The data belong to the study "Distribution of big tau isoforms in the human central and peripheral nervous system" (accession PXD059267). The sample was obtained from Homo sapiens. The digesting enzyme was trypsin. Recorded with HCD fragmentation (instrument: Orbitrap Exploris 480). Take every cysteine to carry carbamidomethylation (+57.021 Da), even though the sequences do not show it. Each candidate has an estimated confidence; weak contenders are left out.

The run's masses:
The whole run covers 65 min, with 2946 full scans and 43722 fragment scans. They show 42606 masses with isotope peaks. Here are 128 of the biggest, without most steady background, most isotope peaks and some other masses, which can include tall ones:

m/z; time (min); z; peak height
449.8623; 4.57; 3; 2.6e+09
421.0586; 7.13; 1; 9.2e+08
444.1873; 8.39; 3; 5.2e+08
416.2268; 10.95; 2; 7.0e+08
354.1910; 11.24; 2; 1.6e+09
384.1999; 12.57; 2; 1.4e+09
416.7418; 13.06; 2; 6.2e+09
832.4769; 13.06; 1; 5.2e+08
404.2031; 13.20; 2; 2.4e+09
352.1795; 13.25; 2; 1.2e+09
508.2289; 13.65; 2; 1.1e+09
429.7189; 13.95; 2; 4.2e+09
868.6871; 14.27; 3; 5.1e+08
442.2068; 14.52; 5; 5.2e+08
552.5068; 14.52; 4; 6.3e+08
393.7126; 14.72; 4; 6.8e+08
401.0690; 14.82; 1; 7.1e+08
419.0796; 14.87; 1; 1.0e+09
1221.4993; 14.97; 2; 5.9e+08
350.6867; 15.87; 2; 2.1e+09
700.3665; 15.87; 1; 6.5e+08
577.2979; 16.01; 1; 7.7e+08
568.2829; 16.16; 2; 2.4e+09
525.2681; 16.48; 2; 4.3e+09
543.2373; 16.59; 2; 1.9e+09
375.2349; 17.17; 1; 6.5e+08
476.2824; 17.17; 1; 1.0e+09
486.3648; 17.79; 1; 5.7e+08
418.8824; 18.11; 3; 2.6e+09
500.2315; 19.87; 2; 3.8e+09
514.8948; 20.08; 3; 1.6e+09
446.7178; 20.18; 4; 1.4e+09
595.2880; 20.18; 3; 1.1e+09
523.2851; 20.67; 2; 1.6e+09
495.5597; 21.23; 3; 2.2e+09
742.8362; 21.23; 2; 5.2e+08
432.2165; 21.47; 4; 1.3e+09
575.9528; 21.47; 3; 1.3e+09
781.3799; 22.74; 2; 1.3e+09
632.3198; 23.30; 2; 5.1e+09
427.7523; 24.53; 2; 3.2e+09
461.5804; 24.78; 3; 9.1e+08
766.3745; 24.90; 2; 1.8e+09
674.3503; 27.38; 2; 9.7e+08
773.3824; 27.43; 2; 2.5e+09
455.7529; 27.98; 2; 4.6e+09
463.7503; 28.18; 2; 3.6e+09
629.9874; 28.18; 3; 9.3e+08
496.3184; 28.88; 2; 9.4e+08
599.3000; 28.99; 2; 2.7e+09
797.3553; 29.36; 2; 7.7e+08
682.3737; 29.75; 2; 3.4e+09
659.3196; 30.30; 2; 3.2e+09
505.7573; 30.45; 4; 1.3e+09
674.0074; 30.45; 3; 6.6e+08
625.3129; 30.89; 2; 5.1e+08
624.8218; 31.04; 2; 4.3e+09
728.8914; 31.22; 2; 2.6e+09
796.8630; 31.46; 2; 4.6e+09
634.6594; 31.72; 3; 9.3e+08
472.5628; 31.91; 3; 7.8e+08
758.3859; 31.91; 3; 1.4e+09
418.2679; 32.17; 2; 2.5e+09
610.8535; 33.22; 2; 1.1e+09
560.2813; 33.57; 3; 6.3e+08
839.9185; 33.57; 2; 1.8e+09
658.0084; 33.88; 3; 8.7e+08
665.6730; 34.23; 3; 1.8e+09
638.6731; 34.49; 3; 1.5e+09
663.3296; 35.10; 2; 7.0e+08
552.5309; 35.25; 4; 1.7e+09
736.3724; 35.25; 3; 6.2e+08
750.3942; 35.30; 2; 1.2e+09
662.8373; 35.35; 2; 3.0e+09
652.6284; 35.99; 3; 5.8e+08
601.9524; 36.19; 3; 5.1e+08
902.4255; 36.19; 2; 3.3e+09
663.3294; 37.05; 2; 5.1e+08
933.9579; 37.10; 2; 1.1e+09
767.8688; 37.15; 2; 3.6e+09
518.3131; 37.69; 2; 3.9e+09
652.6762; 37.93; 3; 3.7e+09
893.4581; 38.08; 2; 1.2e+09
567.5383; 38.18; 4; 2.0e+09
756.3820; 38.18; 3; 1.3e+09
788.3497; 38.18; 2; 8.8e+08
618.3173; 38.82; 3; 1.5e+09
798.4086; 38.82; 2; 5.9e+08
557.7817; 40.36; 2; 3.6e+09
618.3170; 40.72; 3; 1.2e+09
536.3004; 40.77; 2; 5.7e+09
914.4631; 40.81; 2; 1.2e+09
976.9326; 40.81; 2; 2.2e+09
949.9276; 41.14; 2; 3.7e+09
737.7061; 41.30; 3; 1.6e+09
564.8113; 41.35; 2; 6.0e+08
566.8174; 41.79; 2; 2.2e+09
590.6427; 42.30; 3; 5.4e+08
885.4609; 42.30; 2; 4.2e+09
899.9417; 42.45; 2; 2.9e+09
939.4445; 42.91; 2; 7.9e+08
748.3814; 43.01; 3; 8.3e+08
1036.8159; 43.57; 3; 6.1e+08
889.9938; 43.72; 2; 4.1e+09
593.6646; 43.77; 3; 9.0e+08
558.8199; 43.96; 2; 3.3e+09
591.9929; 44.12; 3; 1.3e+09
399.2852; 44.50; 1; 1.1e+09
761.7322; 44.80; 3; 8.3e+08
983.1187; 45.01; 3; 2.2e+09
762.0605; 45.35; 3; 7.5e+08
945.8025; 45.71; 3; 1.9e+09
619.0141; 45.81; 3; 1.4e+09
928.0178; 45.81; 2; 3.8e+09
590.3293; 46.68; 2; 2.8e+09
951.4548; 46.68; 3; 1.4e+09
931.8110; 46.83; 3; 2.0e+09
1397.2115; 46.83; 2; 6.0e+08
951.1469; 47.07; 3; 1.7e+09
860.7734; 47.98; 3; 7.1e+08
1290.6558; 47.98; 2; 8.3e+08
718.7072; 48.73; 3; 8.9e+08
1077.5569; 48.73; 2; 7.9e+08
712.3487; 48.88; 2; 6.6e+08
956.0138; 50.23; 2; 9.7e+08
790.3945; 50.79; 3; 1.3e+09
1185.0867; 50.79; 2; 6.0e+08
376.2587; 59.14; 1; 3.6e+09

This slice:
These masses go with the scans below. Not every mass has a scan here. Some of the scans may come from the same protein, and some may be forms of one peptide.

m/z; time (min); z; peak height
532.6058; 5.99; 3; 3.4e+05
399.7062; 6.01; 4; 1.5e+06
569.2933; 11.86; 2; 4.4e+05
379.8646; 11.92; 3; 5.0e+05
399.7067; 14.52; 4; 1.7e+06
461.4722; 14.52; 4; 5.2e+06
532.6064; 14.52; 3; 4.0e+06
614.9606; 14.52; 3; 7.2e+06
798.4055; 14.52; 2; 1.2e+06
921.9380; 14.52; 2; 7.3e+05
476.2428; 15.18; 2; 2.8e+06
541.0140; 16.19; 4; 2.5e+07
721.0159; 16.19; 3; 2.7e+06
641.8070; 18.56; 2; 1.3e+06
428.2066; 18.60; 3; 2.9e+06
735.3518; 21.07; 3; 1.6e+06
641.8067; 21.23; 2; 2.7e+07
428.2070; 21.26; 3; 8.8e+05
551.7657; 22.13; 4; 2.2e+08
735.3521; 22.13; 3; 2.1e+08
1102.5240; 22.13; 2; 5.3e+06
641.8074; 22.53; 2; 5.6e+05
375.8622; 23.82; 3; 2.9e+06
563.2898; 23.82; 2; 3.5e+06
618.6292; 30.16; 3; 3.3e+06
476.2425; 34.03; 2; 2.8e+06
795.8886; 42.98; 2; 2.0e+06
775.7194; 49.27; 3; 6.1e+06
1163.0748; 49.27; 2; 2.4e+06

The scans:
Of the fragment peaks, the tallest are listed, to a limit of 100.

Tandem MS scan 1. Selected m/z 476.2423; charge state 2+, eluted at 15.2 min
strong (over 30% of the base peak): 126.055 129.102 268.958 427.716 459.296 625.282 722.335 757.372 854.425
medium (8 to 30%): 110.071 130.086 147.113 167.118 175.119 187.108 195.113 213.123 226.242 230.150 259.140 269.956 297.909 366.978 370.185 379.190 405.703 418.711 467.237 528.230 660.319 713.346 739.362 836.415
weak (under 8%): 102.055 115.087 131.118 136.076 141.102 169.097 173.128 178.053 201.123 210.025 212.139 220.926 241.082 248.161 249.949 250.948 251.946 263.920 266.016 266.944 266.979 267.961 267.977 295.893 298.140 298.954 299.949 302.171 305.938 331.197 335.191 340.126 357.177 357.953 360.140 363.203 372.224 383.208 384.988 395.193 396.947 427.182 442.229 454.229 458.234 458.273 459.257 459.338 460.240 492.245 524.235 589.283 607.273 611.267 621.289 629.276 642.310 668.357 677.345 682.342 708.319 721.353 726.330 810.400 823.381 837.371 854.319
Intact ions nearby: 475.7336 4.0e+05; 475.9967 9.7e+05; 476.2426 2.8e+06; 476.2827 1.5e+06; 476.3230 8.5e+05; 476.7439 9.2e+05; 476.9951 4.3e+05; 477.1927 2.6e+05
Call: APPPEEPSK
Est. probability: 0.60
Next best: other (0.40)
Protein: Myosin-binding protein C, slow-type (MYBPC1, Q00872), if the peptide is right
Explained peaks: Imm-E 102.055, y1-H2O 129.102, y1-NH3 130.086, a2 141.102, y1 147.113, b2 169.097, y3 331.197, b4 363.203, y4-H2O 442.229, y4 460.240, p-H2O²⁺ 467.237, b5 492.245, y5 589.283, b6 621.289

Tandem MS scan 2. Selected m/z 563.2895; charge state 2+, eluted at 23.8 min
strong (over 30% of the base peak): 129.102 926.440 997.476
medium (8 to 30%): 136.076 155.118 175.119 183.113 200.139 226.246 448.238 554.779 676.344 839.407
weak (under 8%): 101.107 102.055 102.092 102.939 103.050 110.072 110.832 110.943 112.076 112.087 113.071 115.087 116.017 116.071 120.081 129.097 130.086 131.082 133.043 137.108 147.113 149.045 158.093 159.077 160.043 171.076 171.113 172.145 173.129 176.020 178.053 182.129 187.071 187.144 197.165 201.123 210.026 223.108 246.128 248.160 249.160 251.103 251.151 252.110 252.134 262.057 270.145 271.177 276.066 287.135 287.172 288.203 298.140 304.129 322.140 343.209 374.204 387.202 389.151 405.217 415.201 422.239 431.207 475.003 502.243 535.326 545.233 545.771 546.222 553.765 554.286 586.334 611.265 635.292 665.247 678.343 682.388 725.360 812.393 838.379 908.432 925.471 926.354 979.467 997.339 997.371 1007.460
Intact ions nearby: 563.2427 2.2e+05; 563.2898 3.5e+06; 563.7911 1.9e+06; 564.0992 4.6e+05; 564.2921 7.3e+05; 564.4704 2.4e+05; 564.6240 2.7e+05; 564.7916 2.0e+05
Call: KASYLDCIR
Est. probability: 0.99
Protein: Serotransferrin (TF, P02787)
Explained peaks: a1 101.107, Imm-R-NH3 112.087, internal AS-CO 131.082, Imm-C(cam) 133.043, Imm-Y 136.076, y1-NH3 158.093, internal AS 159.077, a2 172.145, y1 175.119, b2-H2O 182.129, b2-NH3 183.113, b2 200.139, internal SY-CO 223.108, internal SY 251.103, b3-NH3 270.145, y2-NH3 271.177, internal DC 276.066, b3 287.172, y2 288.203, internal ASY-H2O 304.129, internal ASY 322.140, internal LDC 389.151, y3-NH3 431.207, y3 448.238, p-H2O²⁺ 554.286, p-NH3²⁺ 554.779, y5 676.344, b6 678.343, b7 838.379, y6 839.407, y7-H2O 908.432, y7 926.440, y8-H2O 979.467, y8 997.476

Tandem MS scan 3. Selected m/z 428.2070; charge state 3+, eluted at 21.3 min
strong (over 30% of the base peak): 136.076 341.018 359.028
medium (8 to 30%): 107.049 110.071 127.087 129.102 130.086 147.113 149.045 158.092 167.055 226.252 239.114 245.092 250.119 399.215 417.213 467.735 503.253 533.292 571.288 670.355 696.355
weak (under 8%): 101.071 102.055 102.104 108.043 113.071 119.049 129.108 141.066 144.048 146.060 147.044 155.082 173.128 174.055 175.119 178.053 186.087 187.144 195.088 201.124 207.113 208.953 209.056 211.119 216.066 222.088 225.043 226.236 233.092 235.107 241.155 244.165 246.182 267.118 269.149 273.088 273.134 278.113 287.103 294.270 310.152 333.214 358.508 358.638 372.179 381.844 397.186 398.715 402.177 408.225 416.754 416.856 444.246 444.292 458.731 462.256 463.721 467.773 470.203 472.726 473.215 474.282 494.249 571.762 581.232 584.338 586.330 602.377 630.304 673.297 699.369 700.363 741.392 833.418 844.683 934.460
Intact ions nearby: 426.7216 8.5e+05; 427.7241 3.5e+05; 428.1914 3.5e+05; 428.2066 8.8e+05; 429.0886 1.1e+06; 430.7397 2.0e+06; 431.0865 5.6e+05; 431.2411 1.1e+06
Call: NYATHYAESVK
Est. probability: 0.99
Explained peaks: Imm-E 102.055, Imm-H 110.071, y1-H2O 129.102, y1-NH3 130.086, Imm-Y 136.076, y1 147.113, y2 246.182, a2 250.119, b2 278.113, internal ATH 310.152, y3 333.214, b7-H2O²⁺ 402.177, y7²⁺ 417.213, y4-H2O 444.246, y8-H2O²⁺ 458.731, y4 462.256, y8²⁺ 467.735, internal YATH 473.215, y9-H2O²⁺ 494.249, y9²⁺ 503.253, y5 533.292, y6 696.355, y7 833.418, y8 934.460

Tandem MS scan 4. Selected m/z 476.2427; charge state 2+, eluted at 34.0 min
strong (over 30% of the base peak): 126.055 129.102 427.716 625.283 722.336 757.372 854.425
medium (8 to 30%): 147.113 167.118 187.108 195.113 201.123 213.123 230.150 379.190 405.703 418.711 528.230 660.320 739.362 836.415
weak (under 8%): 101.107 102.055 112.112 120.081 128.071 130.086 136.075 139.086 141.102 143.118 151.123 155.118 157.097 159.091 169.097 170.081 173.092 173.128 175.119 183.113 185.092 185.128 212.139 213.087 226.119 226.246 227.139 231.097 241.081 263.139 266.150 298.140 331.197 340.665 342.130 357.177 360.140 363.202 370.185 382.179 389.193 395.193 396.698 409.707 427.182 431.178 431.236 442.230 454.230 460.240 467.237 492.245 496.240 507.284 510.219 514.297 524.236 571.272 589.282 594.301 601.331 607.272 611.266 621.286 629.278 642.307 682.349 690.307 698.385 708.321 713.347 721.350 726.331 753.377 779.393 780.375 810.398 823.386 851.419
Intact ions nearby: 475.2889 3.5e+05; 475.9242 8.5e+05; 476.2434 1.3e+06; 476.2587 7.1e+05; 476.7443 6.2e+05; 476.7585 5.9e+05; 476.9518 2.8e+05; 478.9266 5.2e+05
Call: APPPEEPSK
Est. probability: 0.60
Next best: PAPPEEPSK (0.15); other (0.25)
These differ by one swap of neighbours.
Protein: Myosin-binding protein C, slow-type (MYBPC1, Q00872), if the peptide is right
Explained peaks (top candidate): Imm-K 101.107, Imm-E 102.055, y1-H2O 129.102, y1-NH3 130.086, a2 141.102, y1 147.113, b2 169.097, b3 266.150, y3 331.197, b4 363.202, y4-H2O 442.230, y4 460.240, p-H2O²⁺ 467.237, b5 492.245, y5-H2O 571.272, y5 589.282, b6 621.286

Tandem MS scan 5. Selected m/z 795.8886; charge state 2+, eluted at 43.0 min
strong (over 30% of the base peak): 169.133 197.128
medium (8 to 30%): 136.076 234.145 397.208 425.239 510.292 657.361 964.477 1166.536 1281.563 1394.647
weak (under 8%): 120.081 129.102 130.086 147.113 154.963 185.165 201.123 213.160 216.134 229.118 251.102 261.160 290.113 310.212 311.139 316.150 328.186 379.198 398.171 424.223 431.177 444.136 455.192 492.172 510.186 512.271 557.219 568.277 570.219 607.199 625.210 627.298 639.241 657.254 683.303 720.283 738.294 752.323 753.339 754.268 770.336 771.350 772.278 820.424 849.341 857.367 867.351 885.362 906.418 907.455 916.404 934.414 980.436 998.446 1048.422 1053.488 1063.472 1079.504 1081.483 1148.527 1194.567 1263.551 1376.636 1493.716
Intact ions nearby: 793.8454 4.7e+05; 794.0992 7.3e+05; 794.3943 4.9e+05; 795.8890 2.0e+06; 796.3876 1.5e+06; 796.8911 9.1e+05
Call: PVLDSDGSYFIYSK
Est. probability: 0.99
Explained peaks: Imm-F 120.081, y1-H2O 129.102, y1-NH3 130.086, Imm-Y 136.076, y1 147.113, a2 169.133, internal VL-CO 185.165, b2 197.128, internal LD-CO 201.123, internal VL 213.160, y2-H2O 216.134, internal LD 229.118, y2 234.145, internal SY 251.102, internal FI 261.160, b3 310.212, internal YF 311.139, internal LDS 316.150, internal VLD 328.186, y3-H2O 379.198, y3 397.208, internal SYF 398.171, internal YFI 424.223, b4 425.239, internal LDSD 431.177, internal GSYF 455.192, y4 510.292, b5 512.271, b6 627.298, y5 657.361, b8-H2O 753.339, b8 771.350, y6 820.424, a9 906.418, y7 907.455, b9-H2O 916.404, b9 934.414, y8 964.477, a10 1053.488, b10-H2O 1063.472, y9 1079.504, b10 1081.483, y10-H2O 1148.527, y10 1166.536, b11 1194.567, y11-H2O 1263.551, y11 1281.563, y12-H2O 1376.636, y12 1394.647, y13 1493.716

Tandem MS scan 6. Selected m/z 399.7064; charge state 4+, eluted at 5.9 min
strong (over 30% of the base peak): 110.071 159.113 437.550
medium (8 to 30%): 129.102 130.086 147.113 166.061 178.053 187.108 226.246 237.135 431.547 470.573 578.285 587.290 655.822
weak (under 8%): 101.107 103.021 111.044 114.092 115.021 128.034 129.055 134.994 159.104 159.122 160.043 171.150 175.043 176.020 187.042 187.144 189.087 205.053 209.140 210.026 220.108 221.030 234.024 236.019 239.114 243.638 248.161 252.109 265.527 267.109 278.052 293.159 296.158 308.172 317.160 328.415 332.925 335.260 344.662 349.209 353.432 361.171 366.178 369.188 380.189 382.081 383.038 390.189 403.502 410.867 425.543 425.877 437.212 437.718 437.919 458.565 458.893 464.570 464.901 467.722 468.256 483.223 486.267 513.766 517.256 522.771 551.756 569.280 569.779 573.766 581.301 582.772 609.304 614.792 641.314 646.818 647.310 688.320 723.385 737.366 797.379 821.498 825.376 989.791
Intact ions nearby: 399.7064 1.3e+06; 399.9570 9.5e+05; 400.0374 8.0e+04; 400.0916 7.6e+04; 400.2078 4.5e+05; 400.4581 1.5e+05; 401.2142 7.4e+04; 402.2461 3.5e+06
Call: SVVHEGLHNHHTTK
Est. probability: 0.99
Explained peaks: Imm-K 101.107, Imm-H 110.071, y1-H2O 129.102, y1-NH3 130.086, y1 147.113, a2 159.113, b2 187.108, internal VH-CO 209.140, internal VH 237.135, internal HT 239.114, y4²⁺ 243.638, y2 248.161, internal HN 252.109, internal HE 267.109, internal GLH 308.172, y11⁴⁺ 328.415, y3 349.209, internal VHE 366.178, y6²⁺ 369.188, internal HEGL 437.212, y11³⁺ 437.550, y7²⁺ 437.718, y4-H2O 468.256, y12³⁺ 470.573, y4 486.267, y9-H2O²⁺ 513.766, y9²⁺ 522.771, y10-H2O²⁺ 578.285, a6 581.301, y10²⁺ 587.290, b6 609.304, y11-H2O²⁺ 646.818, y11-NH3²⁺ 647.310, y11²⁺ 655.822, y6 737.366

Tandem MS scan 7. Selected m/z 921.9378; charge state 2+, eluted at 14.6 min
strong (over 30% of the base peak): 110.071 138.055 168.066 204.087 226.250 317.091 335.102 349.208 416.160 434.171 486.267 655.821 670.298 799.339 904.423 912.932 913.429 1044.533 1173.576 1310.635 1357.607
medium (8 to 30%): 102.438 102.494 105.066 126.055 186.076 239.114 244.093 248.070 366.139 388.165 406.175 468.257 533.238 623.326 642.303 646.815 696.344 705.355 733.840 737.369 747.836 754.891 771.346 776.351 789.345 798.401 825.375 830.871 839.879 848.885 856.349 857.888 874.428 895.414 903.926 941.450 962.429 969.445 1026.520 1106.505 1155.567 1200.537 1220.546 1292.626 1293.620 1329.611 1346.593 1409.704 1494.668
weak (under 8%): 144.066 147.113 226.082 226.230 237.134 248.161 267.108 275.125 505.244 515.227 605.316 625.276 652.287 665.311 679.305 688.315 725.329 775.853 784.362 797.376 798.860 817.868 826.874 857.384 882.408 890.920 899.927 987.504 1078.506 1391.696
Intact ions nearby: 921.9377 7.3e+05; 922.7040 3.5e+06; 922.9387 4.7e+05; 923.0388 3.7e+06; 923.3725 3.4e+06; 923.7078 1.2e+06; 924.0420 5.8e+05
Compared with scan 6, the neutral mass is about 247.06 Da heavier. Recurring here: scan 6's y1, y2, y3, y4, y6 and y11²⁺. Shifted by that mass: that scan's b2 to 434.171 (b4 here).
Call: SCSVVHEGLHNHHTTK
Est. probability: 0.99
Explained peaks: Imm-H 110.071, y1 147.113, internal VH 237.134, internal HT 239.114, b2 248.070, y2 248.161, internal HE 267.108, internal HH 275.125, b3-H2O 317.091, b3 335.102, y3 349.208, a4 406.175, b4-H2O 416.160, b4 434.171, y4-H2O 468.257, y4 486.267, a5 505.244, b5-H2O 515.227, b5 533.238, y5-H2O 605.316, y5 623.326, a6 642.303, y11-H2O²⁺ 646.815, b6-H2O 652.287, y11²⁺ 655.821, b6 670.298, b12²⁺ 679.305, y12-H2O²⁺ 696.344, y12²⁺ 705.355, y6 737.369, b13²⁺ 747.836, y13²⁺ 754.891, a7 771.346, y14²⁺ 798.401, b7 799.339, b15-H2O²⁺ 839.879, b15²⁺ 848.885, y7 874.428, p-H2O²⁺ 912.932, p-NH3²⁺ 913.429, a9 941.450, b9 969.445, y8 987.504, y9-H2O 1026.520, y9 1044.533, a10 1078.506, b10 1106.505, y10-H2O 1155.567, y10 1173.576, b11 1220.546, y11-H2O 1292.626, y11-NH3 1293.620, y11 1310.635, a12 1329.611, b12 1357.607, y12-H2O 1391.696, y12 1409.704, b13 1494.668

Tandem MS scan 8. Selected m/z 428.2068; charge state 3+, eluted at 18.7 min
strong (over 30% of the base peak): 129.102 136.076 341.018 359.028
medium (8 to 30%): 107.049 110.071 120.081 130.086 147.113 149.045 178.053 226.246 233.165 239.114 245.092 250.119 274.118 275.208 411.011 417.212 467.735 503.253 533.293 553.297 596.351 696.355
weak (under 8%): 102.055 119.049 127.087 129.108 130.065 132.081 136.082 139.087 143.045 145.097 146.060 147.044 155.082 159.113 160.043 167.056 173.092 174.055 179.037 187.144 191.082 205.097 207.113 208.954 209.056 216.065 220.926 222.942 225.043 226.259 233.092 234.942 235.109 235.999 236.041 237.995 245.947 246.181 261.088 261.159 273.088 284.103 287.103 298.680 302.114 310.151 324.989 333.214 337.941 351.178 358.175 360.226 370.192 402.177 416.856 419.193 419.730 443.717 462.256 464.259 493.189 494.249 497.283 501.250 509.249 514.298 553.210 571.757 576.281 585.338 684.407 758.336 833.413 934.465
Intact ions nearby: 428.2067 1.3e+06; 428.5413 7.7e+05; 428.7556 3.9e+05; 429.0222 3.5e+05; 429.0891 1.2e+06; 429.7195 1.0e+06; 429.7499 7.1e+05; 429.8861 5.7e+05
Same precursor as scan 3, but 3 min earlier. The peaks in common include scan 3's y4, y5, y6, y7, y7²⁺, y8, y8²⁺ and y9²⁺.
Call: NYATHYAESVK
Est. probability: 0.99
Explained peaks: Imm-E 102.055, Imm-H 110.071, y1-H2O 129.102, y1-NH3 130.086, Imm-Y 136.076, y1 147.113, y2 246.181, a2 250.119, b2-NH3 261.088, internal ATH 310.151, y3 333.214, b7-H2O²⁺ 402.177, y7²⁺ 417.212, y4 462.256, y8²⁺ 467.735, y9-H2O²⁺ 494.249, y9²⁺ 503.253, y5 533.293, y6 696.355, y7 833.413, y8 934.465

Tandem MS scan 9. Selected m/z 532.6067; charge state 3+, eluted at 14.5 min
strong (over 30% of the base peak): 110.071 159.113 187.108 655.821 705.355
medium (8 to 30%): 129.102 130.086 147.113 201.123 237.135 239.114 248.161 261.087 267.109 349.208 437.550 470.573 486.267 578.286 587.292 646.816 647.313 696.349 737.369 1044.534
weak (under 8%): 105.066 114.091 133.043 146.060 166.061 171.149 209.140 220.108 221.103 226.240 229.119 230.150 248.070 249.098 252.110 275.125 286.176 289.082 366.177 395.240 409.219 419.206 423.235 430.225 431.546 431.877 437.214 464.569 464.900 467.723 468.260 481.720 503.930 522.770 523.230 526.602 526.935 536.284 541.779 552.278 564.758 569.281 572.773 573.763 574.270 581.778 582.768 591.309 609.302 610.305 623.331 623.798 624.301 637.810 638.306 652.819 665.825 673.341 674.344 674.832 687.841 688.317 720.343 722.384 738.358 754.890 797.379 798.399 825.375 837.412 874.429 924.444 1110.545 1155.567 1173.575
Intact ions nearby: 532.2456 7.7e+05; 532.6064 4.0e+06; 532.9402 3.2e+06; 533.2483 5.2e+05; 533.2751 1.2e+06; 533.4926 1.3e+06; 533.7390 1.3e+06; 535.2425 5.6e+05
Same neutral mass as scan 6, at another charge, but 9 min later. The peaks in common include that scan's y3, y4, y6, y9²⁺, y10²⁺, y11²⁺, y11³⁺ and y12³⁺.
Call: SVVHEGLHNHHTTK
Est. probability: 0.99
Explained peaks: Imm-H 110.071, y1-H2O 129.102, y1-NH3 130.086, y1 147.113, a2 159.113, b2 187.108, internal VH-CO 209.140, internal HT-H2O 221.103, y2-H2O 230.150, internal VH 237.135, internal HT 239.114, y2 248.161, internal HE-H2O 249.098, internal HN 252.110, internal HE 267.109, internal HH 275.125, b3 286.176, y3 349.208, internal VHE 366.177, a4 395.240, b4 423.235, b8²⁺ 430.225, internal HEGL 437.214, y11³⁺ 437.550, y4-H2O 468.260, y12³⁺ 470.573, y4 486.267, y9²⁺ 522.770, p-H2O³⁺ 526.602, p-NH3³⁺ 526.935, b5 552.278, y10-H2O²⁺ 578.286, y10²⁺ 587.292, b6 609.302, y5 623.331, b11²⁺ 624.301, y11-H2O²⁺ 646.816, y11-NH3²⁺ 647.313, y11²⁺ 655.821, b12-H2O²⁺ 665.825, b12²⁺ 674.832, y12-H2O²⁺ 696.349, y12²⁺ 705.355, y6-NH3 720.343, b7 722.384, y6 737.369, y13²⁺ 754.890, y7 874.429, y9 1044.534, b10 1110.545, y10-H2O 1155.567, y10 1173.575

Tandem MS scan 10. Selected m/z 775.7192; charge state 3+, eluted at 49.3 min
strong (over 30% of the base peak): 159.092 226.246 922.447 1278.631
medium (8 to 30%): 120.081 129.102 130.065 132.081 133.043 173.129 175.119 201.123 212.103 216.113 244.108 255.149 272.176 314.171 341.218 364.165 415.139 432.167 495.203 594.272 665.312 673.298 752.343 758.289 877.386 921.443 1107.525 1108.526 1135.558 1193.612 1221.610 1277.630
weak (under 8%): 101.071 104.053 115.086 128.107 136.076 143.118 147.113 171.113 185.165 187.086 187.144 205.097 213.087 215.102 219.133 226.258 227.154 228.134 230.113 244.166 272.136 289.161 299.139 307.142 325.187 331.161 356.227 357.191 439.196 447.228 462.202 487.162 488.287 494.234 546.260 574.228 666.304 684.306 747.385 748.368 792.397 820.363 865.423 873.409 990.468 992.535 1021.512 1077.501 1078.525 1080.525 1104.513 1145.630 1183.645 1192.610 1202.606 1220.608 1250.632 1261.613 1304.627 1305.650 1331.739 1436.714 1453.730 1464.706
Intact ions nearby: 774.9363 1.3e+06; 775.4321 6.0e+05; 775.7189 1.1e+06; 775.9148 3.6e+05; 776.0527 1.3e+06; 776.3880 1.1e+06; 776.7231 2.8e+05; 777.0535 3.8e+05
Call: VTPGSTCAVFGLGGVGLSAVMGCK
Est. probability: 0.99
Protein: All-trans-retinol dehydrogenase [NAD(+)] ADH1B (ADH1B, P00325) (or a close relative)
Explained peaks: Imm-M 104.053, Imm-F 120.081, y1-H2O 129.102, Imm-C(cam) 133.043, y1 147.113, a2 173.129, b2 201.123, internal GLG 228.134, y2 307.142, y3 364.165, y4 495.203, internal PGSTCA 574.228, y5 594.272, y6 665.312, y7 752.343, y8 865.423, b9 873.409, y9 922.447, y10 1021.512, b11 1077.501, y11 1078.525, y12 1135.558, b14 1304.627, y14 1305.650

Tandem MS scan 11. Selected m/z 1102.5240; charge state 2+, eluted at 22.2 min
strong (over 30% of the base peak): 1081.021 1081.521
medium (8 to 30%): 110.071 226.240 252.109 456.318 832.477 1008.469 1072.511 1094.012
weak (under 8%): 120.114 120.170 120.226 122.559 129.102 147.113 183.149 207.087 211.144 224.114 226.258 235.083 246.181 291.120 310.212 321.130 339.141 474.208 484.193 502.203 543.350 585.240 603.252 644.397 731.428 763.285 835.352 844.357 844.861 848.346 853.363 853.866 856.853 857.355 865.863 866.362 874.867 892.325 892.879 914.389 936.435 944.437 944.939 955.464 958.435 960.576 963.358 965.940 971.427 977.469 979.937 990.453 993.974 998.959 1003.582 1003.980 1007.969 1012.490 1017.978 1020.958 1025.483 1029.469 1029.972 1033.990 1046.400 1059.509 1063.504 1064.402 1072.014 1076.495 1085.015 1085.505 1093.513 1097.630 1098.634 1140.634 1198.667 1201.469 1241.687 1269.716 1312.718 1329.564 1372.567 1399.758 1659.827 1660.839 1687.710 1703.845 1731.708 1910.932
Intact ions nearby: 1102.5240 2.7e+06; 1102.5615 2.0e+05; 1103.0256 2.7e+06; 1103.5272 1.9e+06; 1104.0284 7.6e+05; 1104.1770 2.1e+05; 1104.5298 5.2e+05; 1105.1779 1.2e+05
Call: HNSYTCEATHK[+43.0058]TSTSPIVK
Est. probability: 0.90
Explained peaks: Imm-H 110.071, y1-H2O 129.102, y1 147.113, a2 224.114, b2-NH3 235.083, y2 246.181, b2 252.109, internal PIV 310.212, b3-H2O 321.130, b3 339.141, y4 456.318, a4 474.208, b4-H2O 484.193, b4 502.203, y5 543.350, b5-H2O 585.240, b5 603.252, y6 644.397, y7 731.428, b6 763.285, y8 832.477, b15-H2O²⁺ 865.863, b15-NH3²⁺ 866.362, b15²⁺ 874.867, b7 892.325, b16-H2O²⁺ 914.389, b8 963.358, b17-NH3²⁺ 971.427, b17²⁺ 979.937, y9 1003.582, b18-NH3²⁺ 1020.958, y18-NH3²⁺ 1025.483, b18²⁺ 1029.469, b18²⁺ 13C 1029.972, y18²⁺ 1033.990, b9-H2O 1046.400, b9 1064.402, p-H2O²⁺ 1093.513, p-NH3²⁺ 1094.012, y10 1140.634, b10 1201.469, y11 1241.687, y12 1312.718, b11 1372.567, b15-NH3 1731.708

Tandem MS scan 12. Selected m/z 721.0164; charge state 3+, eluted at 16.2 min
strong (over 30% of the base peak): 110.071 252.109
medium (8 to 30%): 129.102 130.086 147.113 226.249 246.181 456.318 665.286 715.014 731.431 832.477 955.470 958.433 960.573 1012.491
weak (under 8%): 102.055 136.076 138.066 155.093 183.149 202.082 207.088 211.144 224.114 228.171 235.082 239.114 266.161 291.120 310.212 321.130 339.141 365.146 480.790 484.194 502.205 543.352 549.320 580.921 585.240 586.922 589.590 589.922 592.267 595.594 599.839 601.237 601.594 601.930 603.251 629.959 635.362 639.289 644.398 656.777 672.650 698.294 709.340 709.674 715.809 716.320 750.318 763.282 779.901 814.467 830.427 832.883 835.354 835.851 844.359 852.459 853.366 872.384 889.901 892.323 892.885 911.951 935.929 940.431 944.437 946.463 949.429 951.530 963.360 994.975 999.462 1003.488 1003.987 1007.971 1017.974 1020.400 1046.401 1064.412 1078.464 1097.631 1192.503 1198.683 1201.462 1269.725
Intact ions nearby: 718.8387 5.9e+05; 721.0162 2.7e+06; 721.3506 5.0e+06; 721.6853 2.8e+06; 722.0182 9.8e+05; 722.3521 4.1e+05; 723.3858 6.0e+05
Relative to scan 11, the neutral mass is about 43.01 Da lighter. The peaks in common include that scan's b10, y1, y2, y4, y5, y6, y7 and y8. Moved by the same mass, divided by the ion's charge: that scan's b15²⁺ to 853.366, b17²⁺ to 958.433, b18²⁺ to 1007.971, y9 to 960.573, y10 to 1097.631.
Call: HNSYTCEATHKTSTSPIVK
Est. probability: 0.99
Explained peaks: Imm-E 102.055, Imm-H 110.071, y1-H2O 129.102, y1-NH3 130.086, Imm-Y 136.076, y1 147.113, internal PI-CO 183.149, internal NS 202.082, internal PI 211.144, a2 224.114, y2-H2O 228.171, b2-NH3 235.082, internal TH 239.114, y2 246.181, b2 252.109, internal HK 266.161, internal PIV 310.212, b3-H2O 321.130, b3 339.141, internal NSY 365.146, y4 456.318, y9²⁺ 480.790, b4-H2O 484.194, b4 502.205, y5 543.352, y10²⁺ 549.320, b5-H2O 585.240, y11²⁺ 599.839, b10²⁺ 601.237, b5 603.251, y12²⁺ 635.362, y6 644.398, b11-NH3²⁺ 656.777, b11²⁺ 665.286, p-H2O³⁺ 715.014, b12²⁺ 715.809, y7 731.431, b13-H2O²⁺ 750.318, b6 763.282, y14²⁺ 779.901, y8-H2O 814.467, y15²⁺ 830.427, y8 832.477, b15-H2O²⁺ 844.359, b15²⁺ 853.366, b7 892.323, b16-H2O²⁺ 892.885, y16²⁺ 911.951, y17-H2O²⁺ 946.463, b17-H2O²⁺ 949.429, y17²⁺ 955.470, b17²⁺ 958.433, y9 960.573, b8 963.360, b18-NH3²⁺ 999.462, y18-H2O²⁺ 1003.488, y18-NH3²⁺ 1003.987, b18²⁺ 1007.971, y18²⁺ 1012.491, b9-H2O 1046.401, b9 1064.412, y10 1097.631, y11 1198.683, b10 1201.462, y12 1269.725

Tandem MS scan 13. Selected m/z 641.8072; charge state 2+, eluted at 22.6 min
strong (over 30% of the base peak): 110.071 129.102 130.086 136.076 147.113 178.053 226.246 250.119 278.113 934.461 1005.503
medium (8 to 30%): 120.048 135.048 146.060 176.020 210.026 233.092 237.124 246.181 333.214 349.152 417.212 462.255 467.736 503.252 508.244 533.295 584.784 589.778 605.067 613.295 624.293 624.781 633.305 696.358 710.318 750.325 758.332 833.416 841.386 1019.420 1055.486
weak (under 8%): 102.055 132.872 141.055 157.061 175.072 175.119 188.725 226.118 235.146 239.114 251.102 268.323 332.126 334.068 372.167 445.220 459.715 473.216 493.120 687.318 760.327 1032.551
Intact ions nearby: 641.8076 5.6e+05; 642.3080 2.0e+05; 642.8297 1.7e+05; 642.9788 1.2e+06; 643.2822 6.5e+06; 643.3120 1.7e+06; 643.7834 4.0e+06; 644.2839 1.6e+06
Same neutral mass as scan 3, in a different charge state. The peaks in common include that scan's y4, y5, y6, y7, y7²⁺, y8, y8²⁺ and y9²⁺.
Call: NYATHYAESVK
Est. probability: 0.99
Explained peaks: Imm-E 102.055, Imm-H 110.071, y1-H2O 129.102, y1-NH3 130.086, Imm-Y 136.076, y1 147.113, internal TH 239.114, y2 246.181, a2 250.119, b2 278.113, b3-NH3 332.126, y3 333.214, b3 349.152, internal HYA 372.167, y7²⁺ 417.212, y4 462.255, y8²⁺ 467.736, internal YATH 473.216, y9²⁺ 503.252, y5 533.295, y10²⁺ 584.784, y6 696.358, b6 750.325, y7 833.416, y8 934.461, y9 1005.503, b9-H2O 1019.420

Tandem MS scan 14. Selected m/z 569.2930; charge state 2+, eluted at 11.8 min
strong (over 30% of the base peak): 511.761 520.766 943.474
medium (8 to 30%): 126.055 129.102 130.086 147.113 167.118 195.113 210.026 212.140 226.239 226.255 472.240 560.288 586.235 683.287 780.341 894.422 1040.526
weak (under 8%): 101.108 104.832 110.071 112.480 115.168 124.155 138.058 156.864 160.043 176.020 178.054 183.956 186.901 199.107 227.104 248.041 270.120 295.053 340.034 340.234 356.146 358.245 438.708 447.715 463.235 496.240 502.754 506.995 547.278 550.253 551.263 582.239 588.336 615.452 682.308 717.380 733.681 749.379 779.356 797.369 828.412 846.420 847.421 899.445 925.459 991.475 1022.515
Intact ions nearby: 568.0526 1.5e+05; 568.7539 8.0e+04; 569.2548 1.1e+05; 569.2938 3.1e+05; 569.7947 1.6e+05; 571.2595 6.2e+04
Call: PPPEEPSKEK
Est. probability: 0.99
Protein: Myosin-binding protein C, slow-type (MYBPC1, Q00872)
Explained peaks: Imm-K 101.108, y1-H2O 129.102, y1-NH3 130.086, y1 147.113, a2 167.118, b2 195.113, internal PE-CO 199.107, internal PE 227.104, internal PEE 356.146, y8-H2O²⁺ 463.235, y8²⁺ 472.240, b9²⁺ 496.240, y9-H2O²⁺ 511.761, y9²⁺ 520.766, b5 550.253, p-H2O²⁺ 560.288, y5 588.336, y6 717.380, y7-H2O 828.412, y7 846.420, y8-H2O 925.459, y8 943.474, b9 991.475, y9-H2O 1022.515, y9 1040.526

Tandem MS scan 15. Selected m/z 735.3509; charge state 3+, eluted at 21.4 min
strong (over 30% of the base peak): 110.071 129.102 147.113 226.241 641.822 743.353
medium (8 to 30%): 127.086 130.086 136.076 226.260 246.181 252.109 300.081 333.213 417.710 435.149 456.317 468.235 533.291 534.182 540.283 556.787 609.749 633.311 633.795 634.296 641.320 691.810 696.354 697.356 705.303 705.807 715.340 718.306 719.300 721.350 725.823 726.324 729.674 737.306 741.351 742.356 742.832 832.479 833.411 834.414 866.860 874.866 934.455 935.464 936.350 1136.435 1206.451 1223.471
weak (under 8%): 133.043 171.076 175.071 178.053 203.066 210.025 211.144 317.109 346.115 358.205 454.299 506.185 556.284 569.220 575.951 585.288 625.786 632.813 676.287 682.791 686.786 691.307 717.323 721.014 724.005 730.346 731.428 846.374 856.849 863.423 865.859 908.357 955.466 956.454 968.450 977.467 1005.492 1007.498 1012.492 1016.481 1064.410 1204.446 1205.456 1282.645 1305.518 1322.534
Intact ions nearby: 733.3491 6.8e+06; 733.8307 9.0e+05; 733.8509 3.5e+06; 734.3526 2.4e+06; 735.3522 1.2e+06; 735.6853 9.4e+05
Call: HNSYTCEATHK[+43.0058]TSTSPIVK
Est. probability: 0.35
Next best: other (0.65)
Explained peaks: Imm-H 110.071, y1-H2O 129.102, y1-NH3 130.086, Imm-C(cam) 133.043, Imm-Y 136.076, y1 147.113, y2 246.181, b2 252.109, y4 456.317, b11²⁺ 686.786, p-NH3³⁺ 729.674, y7 731.428, b12²⁺ 737.306, y8 832.479, b15-H2O²⁺ 865.859, b15²⁺ 874.866, y17-NH3²⁺ 968.450, b9 1064.410

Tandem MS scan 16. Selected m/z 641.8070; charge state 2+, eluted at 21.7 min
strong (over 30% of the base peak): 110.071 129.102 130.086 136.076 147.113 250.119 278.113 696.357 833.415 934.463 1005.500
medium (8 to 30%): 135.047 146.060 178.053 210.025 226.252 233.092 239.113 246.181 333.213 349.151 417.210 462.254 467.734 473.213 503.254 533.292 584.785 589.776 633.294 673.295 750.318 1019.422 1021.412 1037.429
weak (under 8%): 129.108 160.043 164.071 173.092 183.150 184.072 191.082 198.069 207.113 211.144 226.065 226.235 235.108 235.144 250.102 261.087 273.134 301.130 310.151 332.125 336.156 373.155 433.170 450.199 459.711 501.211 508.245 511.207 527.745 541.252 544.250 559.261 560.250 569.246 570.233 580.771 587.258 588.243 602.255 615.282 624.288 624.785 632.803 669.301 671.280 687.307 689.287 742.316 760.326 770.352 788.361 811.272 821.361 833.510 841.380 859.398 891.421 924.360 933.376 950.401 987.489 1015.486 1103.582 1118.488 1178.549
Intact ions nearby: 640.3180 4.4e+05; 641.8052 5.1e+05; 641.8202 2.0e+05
Same neutral mass as scan 3, in a different charge state and at about the same time. Recurring here: that scan's y4, y5, y6, y7, y7²⁺, y8, y8²⁺ and y9²⁺.
Call: NYATHYAESVK
Est. probability: 0.99
Explained peaks: Imm-H 110.071, y1-H2O 129.102, y1-NH3 130.086, Imm-Y 136.076, y1 147.113, internal AT 173.092, internal YA-CO 207.113, internal YA 235.108, internal TH 239.113, y2 246.181, a2 250.119, b2-NH3 261.087, internal HY-CO 273.134, b2 278.113, internal HY 301.130, internal ATH 310.151, b3-NH3 332.125, y3 333.213, internal YAT 336.156, b3 349.151, y7²⁺ 417.210, b4-NH3 433.170, b4 450.199, y4 462.254, y8²⁺ 467.734, internal YATH 473.213, internal HYAE 501.211, y9²⁺ 503.254, y5 533.292, a5 559.261, b5-H2O 569.246, b5-NH3 570.233, y10²⁺ 584.785, b5 587.258, p-H2O²⁺ 632.803, p-NH3²⁺ 633.294, y6 696.357, b6 750.318, b7 821.361, y7 833.415, b8-NH3 933.376, y8 934.463, b8 950.401, y9-H2O 987.489, y9 1005.500, b9-H2O 1019.422, b9 1037.429, b10-H2O 1118.488

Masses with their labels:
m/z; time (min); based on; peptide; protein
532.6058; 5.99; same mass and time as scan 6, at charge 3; SVVHEGLHNHHTTK; -
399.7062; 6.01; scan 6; SVVHEGLHNHHTTK; -
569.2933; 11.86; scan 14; PPPEEPSKEK; MYBPC1
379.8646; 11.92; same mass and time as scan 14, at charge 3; PPPEEPSKEK; MYBPC1
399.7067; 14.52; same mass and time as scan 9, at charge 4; SVVHEGLHNHHTTK; -
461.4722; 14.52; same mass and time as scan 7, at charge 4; SCSVVHEGLHNHHTTK; -
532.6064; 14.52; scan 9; SVVHEGLHNHHTTK; -
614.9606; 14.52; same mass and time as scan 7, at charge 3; SCSVVHEGLHNHHTTK; -
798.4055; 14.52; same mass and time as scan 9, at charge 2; SVVHEGLHNHHTTK; -
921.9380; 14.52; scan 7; SCSVVHEGLHNHHTTK; -
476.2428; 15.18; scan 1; APPPEEPSK (uncertain); MYBPC1, if the peptide is right
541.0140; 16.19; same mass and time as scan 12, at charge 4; HNSYTCEATHKTSTSPIVK; -
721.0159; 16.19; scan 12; HNSYTCEATHKTSTSPIVK; -
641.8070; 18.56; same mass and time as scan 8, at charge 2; NYATHYAESVK; -
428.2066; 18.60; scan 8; NYATHYAESVK; -
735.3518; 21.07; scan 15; HNSYTCEATHK[+43.0058]TSTSPIVK (only a guess); -
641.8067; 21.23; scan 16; NYATHYAESVK; -
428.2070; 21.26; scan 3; NYATHYAESVK; -
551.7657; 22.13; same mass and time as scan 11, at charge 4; HNSYTCEATHK[+43.0058]TSTSPIVK; -
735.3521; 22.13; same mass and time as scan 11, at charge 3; HNSYTCEATHK[+43.0058]TSTSPIVK; -
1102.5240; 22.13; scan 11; HNSYTCEATHK[+43.0058]TSTSPIVK; -
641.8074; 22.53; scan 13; NYATHYAESVK; -
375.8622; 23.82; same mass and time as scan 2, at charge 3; KASYLDCIR; TF
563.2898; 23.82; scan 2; KASYLDCIR; TF
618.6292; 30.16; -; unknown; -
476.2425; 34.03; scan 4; APPPEEPSK (uncertain); MYBPC1, if the peptide is right
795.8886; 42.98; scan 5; PVLDSDGSYFIYSK; -
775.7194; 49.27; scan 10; VTPGSTCAVFGLGGVGLSAVMGCK; ADH1B (or a close relative)
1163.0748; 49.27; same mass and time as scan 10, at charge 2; VTPGSTCAVFGLGGVGLSAVMGCK; ADH1B (or a close relative)